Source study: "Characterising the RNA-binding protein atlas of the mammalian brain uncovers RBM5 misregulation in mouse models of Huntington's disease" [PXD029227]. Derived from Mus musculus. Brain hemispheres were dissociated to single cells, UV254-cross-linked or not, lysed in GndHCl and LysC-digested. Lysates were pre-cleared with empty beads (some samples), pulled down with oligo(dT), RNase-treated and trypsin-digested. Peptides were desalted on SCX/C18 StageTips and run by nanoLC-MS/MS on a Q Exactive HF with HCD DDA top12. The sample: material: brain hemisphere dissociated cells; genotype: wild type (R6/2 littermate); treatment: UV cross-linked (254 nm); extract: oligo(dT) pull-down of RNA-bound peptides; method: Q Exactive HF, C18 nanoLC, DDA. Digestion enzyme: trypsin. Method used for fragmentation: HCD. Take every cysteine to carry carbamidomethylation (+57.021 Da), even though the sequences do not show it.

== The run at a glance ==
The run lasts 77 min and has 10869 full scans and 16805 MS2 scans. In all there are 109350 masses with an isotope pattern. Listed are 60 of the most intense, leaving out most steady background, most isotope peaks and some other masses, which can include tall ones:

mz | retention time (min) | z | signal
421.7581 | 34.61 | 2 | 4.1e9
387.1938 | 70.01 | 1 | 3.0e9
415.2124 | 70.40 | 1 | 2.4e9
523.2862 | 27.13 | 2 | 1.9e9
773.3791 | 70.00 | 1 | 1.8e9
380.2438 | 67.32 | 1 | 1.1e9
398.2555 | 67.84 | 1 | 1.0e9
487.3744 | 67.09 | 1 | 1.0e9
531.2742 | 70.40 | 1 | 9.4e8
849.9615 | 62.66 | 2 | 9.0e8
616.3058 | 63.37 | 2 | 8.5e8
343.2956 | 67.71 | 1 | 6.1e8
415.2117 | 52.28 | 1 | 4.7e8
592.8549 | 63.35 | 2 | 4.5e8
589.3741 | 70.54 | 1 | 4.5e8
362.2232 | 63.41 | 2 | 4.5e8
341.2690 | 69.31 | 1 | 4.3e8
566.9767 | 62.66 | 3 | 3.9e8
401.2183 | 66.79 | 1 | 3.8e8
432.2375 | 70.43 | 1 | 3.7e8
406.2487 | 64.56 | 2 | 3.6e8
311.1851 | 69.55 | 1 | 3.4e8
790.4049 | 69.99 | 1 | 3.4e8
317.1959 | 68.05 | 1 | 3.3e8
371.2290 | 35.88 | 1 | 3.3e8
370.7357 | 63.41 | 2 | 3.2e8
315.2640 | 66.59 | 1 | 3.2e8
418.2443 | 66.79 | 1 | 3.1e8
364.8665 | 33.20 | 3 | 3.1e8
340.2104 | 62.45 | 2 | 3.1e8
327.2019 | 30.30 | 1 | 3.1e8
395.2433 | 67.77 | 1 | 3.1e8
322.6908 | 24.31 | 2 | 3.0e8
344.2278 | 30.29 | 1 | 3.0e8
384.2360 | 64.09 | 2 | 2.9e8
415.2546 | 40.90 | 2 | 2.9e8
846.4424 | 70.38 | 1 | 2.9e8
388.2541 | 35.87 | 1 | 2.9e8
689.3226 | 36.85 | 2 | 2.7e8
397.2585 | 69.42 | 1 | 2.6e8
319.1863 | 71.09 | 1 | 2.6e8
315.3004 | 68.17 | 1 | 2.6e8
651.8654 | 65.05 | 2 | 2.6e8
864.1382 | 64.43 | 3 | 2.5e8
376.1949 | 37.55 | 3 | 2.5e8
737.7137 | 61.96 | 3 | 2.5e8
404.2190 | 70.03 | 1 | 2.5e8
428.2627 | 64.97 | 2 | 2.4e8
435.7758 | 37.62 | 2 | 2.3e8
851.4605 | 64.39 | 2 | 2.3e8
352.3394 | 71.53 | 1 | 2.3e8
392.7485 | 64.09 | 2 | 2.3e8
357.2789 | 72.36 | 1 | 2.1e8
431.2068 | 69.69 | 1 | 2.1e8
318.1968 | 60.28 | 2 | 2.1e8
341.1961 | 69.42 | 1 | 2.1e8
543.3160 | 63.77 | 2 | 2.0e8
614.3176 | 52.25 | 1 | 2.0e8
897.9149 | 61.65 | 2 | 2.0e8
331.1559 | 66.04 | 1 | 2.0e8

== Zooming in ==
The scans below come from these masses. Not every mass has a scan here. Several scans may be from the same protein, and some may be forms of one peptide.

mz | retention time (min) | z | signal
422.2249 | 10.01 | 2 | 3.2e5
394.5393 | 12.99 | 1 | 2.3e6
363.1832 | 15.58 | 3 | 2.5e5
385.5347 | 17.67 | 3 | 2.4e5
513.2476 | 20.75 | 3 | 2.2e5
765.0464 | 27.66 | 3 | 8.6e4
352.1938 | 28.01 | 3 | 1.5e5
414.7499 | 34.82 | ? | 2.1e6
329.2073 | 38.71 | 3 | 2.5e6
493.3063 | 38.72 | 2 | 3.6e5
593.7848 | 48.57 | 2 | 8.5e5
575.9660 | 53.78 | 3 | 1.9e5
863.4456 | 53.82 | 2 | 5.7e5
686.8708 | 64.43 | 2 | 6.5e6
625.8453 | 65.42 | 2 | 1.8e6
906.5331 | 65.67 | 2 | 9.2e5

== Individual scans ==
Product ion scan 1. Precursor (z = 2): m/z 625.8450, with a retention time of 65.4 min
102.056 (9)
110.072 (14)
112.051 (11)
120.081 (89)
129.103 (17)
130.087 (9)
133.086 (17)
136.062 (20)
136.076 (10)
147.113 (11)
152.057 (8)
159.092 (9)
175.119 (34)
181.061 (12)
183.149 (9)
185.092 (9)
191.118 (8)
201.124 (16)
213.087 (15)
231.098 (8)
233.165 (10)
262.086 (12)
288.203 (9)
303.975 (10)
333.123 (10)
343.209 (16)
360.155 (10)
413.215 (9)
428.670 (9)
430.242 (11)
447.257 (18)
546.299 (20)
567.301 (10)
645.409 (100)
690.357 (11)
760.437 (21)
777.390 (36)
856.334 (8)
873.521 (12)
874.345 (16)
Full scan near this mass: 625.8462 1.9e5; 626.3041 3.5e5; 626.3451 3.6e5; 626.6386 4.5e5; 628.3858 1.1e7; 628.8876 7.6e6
Ions assigned: 175.119: y1 +R | 288.203: y2 +L | 645.409: y5 +PFI | 760.437: y6 +D | 873.521: y7 +L | 231.098: b2 +ET | 213.087: b2-H2O | 360.155: b3-H2O | 102.056: a1 | 120.081: imm. F
Sequence: ETFLDPFILR
Conf.: secure, 99%
Protein: Receptor-type tyrosine-protein phosphatase gamma (Ptprg, Q05909)

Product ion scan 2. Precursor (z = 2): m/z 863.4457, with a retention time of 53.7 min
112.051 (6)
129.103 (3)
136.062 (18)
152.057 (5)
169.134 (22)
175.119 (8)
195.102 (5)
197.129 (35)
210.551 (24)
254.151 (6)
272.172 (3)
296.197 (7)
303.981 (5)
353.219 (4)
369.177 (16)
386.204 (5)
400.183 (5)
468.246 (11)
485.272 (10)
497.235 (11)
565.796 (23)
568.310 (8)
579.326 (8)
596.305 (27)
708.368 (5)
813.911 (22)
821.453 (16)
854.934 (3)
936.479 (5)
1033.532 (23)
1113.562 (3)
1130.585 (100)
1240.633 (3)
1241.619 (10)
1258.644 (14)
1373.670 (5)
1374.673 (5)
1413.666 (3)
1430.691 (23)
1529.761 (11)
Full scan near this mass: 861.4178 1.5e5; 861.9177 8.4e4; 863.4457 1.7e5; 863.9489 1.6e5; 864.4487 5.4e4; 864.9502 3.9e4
Ions assigned: 175.119: y1 +R | 579.326: y4 +YQI | 708.368: y5 +E | 821.453: y6 +I | 936.479: y7 +D | 1033.532: y8 +P | 1130.585: y9 +P | 565.796: y9++ | 1258.644: y10 +Q | 1373.670: y11 +D | 1430.691: y12 +G | 1529.761: y13 +V | 813.911: y14++ +P | 197.129: b2 +VP | 296.197: b3 +V | 353.219: b4 +G | 468.246: b5 +D | 596.305: b6 +Q | 1113.562: y9-NH3 | 1240.633: y10-H2O | 1241.619: y10-NH3 | 1413.666: y12-NH3 | 169.134: a2 | 568.310: a6 | 854.934: precursor-NH3++ | 254.151: int PVG | 369.177: int PVGD | 400.183: int VGDQ | 497.235: int PVGDQ | 1374.673: y11 isotope
Sequence: VPVGDQPPDIEYQIR
Conf.: secure, 99%
Protein: Dynamin-3 (Dnm3, Q8BZ98)

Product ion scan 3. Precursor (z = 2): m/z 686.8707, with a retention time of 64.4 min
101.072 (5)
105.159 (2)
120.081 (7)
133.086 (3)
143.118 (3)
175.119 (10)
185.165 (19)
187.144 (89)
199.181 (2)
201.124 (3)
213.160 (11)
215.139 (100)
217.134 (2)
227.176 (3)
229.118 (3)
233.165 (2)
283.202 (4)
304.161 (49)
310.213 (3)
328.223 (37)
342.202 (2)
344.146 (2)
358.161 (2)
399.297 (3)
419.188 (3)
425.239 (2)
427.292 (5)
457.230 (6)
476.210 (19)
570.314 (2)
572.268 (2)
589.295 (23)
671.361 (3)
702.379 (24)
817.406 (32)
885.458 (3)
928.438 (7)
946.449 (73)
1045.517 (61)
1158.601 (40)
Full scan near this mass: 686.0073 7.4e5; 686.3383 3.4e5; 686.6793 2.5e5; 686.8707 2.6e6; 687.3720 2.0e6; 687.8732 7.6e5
Ions assigned: 175.119: y1 +R | 304.161: y2 +E | 419.188: y3 +D | 476.210: y4 +G | 589.295: y5 +L | 702.379: y6 +I | 817.406: y7 +D | 946.449: y8 +E | 1045.517: y9 +V | 1158.601: y10 +L | 215.139: b2 +TL | 328.223: b3 +L | 427.292: b4 +V | 671.361: b6 +ED | 572.268: y5-NH3 | 928.438: y8-H2O | 310.213: b3-H2O | 187.144: a2 | 399.297: a4 | 185.165: int LV-CO | 199.181: int LL-CO | 201.124: int VE-CO | 213.160: int LV | 227.176: int LL | 229.118: int VE | 342.202: int LVE | 344.146: int VED | 358.161: int EDI | 457.230: int LVED
Sequence: TLLVEDILGDER
Conf.: secure, 99%
Protein: cAMP and cAMP-inhibited cGMP 3',5'-cyclic phosphodiesterase 10A (Pde10a, Q8CA95)

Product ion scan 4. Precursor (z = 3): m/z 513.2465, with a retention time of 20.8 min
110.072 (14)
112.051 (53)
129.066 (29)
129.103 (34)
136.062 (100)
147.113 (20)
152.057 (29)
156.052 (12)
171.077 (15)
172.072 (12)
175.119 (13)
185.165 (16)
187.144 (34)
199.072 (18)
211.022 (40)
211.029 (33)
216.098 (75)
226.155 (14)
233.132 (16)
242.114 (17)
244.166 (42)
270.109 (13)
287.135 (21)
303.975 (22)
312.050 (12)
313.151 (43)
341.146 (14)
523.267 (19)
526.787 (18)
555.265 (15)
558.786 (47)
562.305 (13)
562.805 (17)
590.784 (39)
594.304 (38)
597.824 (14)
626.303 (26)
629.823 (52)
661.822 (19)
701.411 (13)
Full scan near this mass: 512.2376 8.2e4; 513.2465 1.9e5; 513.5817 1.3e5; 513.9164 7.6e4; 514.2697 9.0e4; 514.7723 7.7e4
Ions assigned: 147.113: y1 +K | 244.166: y2 +P | 701.411: y6 | 555.265: y9++ +M(+15.99)NM(+15.99) | 590.784: y10++ +A | 626.303: y11++ +A | 661.822: y12++ +A | 216.098: b2 +TN | 287.135: b3 +A | 129.103: y1-H2O | 226.155: y2-H2O | 523.267: y9-CH4SO++ | 558.786: y10-CH4SO++ | 594.304: y11-CH4SO++ | 629.823: y12-CH4SO++ | 199.072: b2-NH3 | 270.109: b3-NH3 | 341.146: b4-NH3
Sequence: TNAAAM(+15.99)NM(+15.99)GRPFPK
Conf.: secure, 99%
Protein: La-related protein 4 (Larp4, Q8BWW4)

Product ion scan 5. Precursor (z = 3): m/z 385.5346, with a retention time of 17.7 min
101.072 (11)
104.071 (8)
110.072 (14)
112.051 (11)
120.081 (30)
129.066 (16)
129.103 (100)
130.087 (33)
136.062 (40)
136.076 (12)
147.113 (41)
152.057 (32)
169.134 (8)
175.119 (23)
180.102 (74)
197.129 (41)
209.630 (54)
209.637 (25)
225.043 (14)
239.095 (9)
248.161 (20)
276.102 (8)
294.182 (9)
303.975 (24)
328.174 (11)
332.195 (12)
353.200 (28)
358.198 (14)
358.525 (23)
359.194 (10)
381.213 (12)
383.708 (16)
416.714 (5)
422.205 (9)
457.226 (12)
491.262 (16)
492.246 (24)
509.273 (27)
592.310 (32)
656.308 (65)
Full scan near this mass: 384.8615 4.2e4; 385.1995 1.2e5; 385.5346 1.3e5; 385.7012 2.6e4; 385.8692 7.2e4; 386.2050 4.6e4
Ions assigned: 147.113: y1 +K | 248.161: y2 +T | 383.708: y7++ | 457.226: y8++ +M(+15.99) | 129.103: y1-H2O | 130.087: y1-NH3 | 359.194: y3-H2O | 180.102: y3-H2O++ | 101.072: a1 | 120.081: imm. F
Sequence: QIM(+15.99)GGFKETK
Conf.: probable, 90%
Protein: Protein kinase C and casein kinase substrate in neurons protein 1 (Pacsin1, Q61644)

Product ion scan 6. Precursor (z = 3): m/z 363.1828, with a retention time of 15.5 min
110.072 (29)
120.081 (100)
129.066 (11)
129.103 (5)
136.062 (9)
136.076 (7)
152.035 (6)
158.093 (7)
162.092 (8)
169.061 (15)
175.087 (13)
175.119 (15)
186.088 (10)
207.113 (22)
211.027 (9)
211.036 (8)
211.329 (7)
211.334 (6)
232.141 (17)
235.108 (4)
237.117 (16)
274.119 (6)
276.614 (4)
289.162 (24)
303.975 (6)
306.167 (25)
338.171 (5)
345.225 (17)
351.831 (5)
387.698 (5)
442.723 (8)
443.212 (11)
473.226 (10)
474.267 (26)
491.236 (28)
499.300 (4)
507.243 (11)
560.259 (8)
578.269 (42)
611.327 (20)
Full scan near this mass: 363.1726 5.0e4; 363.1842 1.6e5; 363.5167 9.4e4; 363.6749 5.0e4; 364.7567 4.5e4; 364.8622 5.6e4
Ions assigned: 175.119: y1 +R | 232.141: y2 +G | 345.225: y3 +I | 474.267: y4 +E | 611.327: y5 +H | 306.167: y5++ | 387.698: y6++ +Y | 186.088: b2 +GQ | 442.723: y7-H2O++ | 443.212: y7-NH3++ | 507.243: y8-NH3++ | 169.061: b2-NH3 | 158.093: a2 | 110.072: imm. H | 136.076: imm. Y
Sequence: GQQYHEIGR
Conf.: secure, 99%
Protein: Sodium-driven chloride bicarbonate exchanger (Slc4a10, Q5DTL9) (or a close relative)

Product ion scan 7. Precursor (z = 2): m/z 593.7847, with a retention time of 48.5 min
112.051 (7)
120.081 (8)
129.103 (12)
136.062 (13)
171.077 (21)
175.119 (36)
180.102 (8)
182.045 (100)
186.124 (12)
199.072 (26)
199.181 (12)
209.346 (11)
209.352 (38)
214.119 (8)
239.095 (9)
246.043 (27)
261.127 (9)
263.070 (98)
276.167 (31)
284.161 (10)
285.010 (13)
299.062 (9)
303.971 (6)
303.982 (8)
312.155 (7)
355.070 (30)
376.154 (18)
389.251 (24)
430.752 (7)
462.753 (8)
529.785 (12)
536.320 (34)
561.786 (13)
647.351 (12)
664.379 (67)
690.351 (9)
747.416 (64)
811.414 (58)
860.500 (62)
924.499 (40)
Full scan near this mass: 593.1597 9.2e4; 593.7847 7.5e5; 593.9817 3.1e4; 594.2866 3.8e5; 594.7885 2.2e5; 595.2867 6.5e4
Ions assigned: 175.119: y1 +R | 276.167: y2 +T | 389.251: y3 +I | 536.320: y4 +F | 664.379: y5 +Q | 811.414: y6 +M(+15.99) | 924.499: y7 +I | 462.753: y7++ | 263.070: b2 +DM(+15.99) | 376.154: b3 +I | 647.351: y5-NH3 | 747.416: y6-CH4SO | 860.500: y7-CH4SO | 430.752: y7-CH4SO++ | 199.072: b2-CH4SO | 312.155: b3-CH4SO | 561.786: precursor-CH4SO++ | 261.127: int M(+15.99)I | 120.081: imm. F
Sequence: DM(+15.99)IM(+15.99)QFITR
Conf.: secure, 99%
Protein: Dynamin-3 (Dnm3, Q8BZ98)

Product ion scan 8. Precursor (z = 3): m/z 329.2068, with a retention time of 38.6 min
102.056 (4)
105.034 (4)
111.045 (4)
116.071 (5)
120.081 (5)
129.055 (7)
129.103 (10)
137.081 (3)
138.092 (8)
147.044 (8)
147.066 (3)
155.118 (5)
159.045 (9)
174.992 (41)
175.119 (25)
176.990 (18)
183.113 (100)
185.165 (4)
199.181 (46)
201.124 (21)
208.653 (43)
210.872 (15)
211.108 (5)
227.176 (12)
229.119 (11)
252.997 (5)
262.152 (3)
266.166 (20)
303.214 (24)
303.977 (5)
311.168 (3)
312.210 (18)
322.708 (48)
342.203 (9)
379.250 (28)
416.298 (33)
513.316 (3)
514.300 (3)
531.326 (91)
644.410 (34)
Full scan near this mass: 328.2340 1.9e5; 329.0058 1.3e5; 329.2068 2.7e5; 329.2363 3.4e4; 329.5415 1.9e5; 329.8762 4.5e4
Ions assigned: 175.119: y1 +R | 303.214: y2 +K | 416.298: y3 +I | 208.653: y3++ | 531.326: y4 +D | 266.166: y4++ | 644.410: y5 +L | 322.708: y5++ | 379.250: y6++ +L | 229.119: b2 +EV | 342.203: b3 +L | 513.316: y4-H2O | 514.300: y4-NH3 | 211.108: b2-H2O | 102.056: a1 | 201.124: a2 | 199.181: int LL-CO | 227.176: int LL
Sequence: EVLLDIKR
Conf.: secure, 99%
Protein: Protein kinase C and casein kinase substrate in neurons protein 1 (Pacsin1, Q61644)

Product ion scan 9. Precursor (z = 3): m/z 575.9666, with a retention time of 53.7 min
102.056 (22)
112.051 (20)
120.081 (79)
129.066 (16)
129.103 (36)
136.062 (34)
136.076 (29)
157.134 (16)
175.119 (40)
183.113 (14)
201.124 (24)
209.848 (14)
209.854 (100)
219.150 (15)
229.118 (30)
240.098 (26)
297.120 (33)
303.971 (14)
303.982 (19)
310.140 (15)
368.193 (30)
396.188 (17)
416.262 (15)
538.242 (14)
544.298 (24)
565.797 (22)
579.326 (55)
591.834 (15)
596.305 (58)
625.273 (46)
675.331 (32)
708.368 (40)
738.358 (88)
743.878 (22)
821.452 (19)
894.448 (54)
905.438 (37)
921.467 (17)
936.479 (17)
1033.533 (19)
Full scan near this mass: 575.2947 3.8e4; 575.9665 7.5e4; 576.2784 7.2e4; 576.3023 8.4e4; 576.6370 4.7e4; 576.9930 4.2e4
The same neutral mass as scan 2, in a different charge state and at about the same time. The peaks in common include scan 2's b6, y1, y4, y5, y6, y7, y8 and y9++.
Ions assigned: 175.119: y1 +R | 416.262: y3 +QI | 579.326: y4 +Y | 708.368: y5 +E | 821.452: y6 +I | 936.479: y7 +D | 1033.533: y8 +P | 565.797: y9++ +P | 596.305: b6 | 905.438: b9 +PPD | 310.140: int PPD | 102.056: imm. E | 136.076: imm. Y
Sequence: VPVGDQPPDIEYQIR
Conf.: secure, 99%
Protein: Dynamin-3 (Dnm3, Q8BZ98)

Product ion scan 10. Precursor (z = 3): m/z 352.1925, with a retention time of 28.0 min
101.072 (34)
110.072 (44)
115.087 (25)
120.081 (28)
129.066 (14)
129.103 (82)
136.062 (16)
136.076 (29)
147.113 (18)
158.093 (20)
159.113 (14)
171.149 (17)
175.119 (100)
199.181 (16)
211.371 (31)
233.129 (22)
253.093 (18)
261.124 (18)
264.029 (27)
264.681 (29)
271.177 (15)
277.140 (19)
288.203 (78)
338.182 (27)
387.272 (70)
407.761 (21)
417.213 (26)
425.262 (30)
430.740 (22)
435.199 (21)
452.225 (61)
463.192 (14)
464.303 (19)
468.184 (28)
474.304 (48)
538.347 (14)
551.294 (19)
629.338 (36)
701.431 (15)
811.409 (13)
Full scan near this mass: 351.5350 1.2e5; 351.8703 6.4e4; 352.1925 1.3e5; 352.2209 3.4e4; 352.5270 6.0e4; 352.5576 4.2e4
Ions assigned: 175.119: y1 +R | 288.203: y2 +L | 387.272: y3 +V | 474.304: y4 +S | 701.431: y6 +NL | 468.184: b4 | 158.093: y1-NH3 | 271.177: y2-NH3 | 452.225: int HNLS | 110.072: imm. H
Sequence: TDHNLSVLR
Conf.: secure, 99%
Protein: Protein mono-ADP-ribosyltransferase PARP12 (Parp12, Q8BZ20)

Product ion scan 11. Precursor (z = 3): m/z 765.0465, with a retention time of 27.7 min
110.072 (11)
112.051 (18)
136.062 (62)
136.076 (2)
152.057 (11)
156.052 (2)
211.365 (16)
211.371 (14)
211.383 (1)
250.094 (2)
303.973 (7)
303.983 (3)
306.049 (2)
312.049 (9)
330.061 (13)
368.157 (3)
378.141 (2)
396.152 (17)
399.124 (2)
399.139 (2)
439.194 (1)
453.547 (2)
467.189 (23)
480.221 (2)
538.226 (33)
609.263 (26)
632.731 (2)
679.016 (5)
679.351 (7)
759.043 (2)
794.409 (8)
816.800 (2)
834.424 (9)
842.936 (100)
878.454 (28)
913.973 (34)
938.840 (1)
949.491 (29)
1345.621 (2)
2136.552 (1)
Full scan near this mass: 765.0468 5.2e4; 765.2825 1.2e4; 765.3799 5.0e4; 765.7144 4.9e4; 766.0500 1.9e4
Ions assigned: 794.409: y19++ | 842.936: y20++ +P | 878.454: y21++ +A | 913.973: y22++ +A | 949.491: y23++ +A | 679.016: y24+++ +H | 396.152: b3 +(+42.01)-SEH | 467.189: b4 +A | 538.226: b5 +A | 609.263: b6 +A | 834.424: y20-NH3++ | 378.141: b3-H2O | 368.157: a3 | 439.194: a4 | 759.043: precursor-H2O+++ | 480.221: int PGPNGG | 110.072: imm. H | 679.351: y24+++ isotope
Sequence: (+42.01)-SEHAAAPGPGPNGGGGGGAAPVRGPR
Conf.: uncertain, 60%
Protein: Membralin (Tmem259, Q8CIV2), if the peptide is right

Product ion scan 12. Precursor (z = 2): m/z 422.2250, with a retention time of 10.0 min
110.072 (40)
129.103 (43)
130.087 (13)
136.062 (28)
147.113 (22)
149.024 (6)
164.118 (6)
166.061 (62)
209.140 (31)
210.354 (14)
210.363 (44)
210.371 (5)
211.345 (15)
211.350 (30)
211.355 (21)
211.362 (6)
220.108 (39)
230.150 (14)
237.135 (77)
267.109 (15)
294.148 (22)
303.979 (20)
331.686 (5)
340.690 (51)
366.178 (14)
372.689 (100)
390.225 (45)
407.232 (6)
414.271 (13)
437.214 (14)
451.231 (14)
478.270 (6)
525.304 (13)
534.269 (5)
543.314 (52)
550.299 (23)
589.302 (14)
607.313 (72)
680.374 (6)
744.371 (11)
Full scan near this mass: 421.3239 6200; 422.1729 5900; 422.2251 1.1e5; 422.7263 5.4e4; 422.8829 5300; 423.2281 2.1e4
Ions assigned: 147.113: y1 +K | 294.148: y2 +M(+15.99) | 407.232: y3 +L | 478.270: y4 +A | 607.313: y5 +E | 744.371: y6 +H | 372.689: y6++ | 237.135: b2 +VH | 366.178: b3 +E | 437.214: b4 +A | 550.299: b5 +L | 129.103: y1-H2O | 130.087: y1-NH3 | 230.150: y2-CH4SO | 414.271: y4-CH4SO | 543.314: y5-CH4SO | 589.302: y5-H2O | 680.374: y6-CH4SO | 340.690: y6-CH4SO++ | 209.140: a2 | 390.225: precursor-CH4SO++ | 267.109: int HE | 451.231: int HEAL | 110.072: imm. H
Sequence: VHEALM(+15.99)K
Conf.: secure, 99%
Protein: Sodium-driven chloride bicarbonate exchanger (Slc4a10, Q5DTL9)

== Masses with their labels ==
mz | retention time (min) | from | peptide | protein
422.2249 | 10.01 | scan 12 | VHEALM(+15.99)K | Slc4a10
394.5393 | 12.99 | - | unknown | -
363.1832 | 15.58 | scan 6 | GQQYHEIGR | Slc4a10 (or a close relative)
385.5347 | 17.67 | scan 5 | QIM(+15.99)GGFKETK | Pacsin1
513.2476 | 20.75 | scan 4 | TNAAAM(+15.99)NM(+15.99)GRPFPK | Larp4
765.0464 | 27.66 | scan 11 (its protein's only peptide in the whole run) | (+42.01)-SEHAAAPGPGPNGGGGGGAAPVRGPR (uncertain) | Tmem259, if the peptide is right (rests on one peptide)
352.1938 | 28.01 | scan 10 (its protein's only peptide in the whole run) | TDHNLSVLR | Parp12 (rests on one peptide)
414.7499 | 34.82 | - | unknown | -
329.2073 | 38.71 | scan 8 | EVLLDIKR | Pacsin1
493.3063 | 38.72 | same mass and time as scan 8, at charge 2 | EVLLDIKR | Pacsin1
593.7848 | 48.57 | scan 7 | DM(+15.99)IM(+15.99)QFITR | Dnm3
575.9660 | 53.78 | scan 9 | VPVGDQPPDIEYQIR | Dnm3
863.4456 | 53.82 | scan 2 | VPVGDQPPDIEYQIR | Dnm3
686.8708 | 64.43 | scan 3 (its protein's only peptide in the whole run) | TLLVEDILGDER | Pde10a (rests on one peptide)
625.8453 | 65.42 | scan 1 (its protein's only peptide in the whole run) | ETFLDPFILR | Ptprg (rests on one peptide)
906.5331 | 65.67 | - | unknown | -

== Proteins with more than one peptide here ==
- Scans 2, 7 and 9: 2 peptides of Dynamin-3 (Dnm3, Q8BZ98). These scans cover residues 143-166 of its 863 residues.
- Scans 5 and 8: 2 peptides of Protein kinase C and casein kinase substrate in neurons protein 1 (Pacsin1, Q61644). These scans cover residues 121-130 and 244-251 of its 441 residues.
- Scans 6 and 12: 2 peptides of Sodium-driven chloride bicarbonate exchanger (Slc4a10, Q5DTL9). These scans cover residues 213-219 and 381-389 of its 1118 residues. 1 of the peptides could also come from a close relative.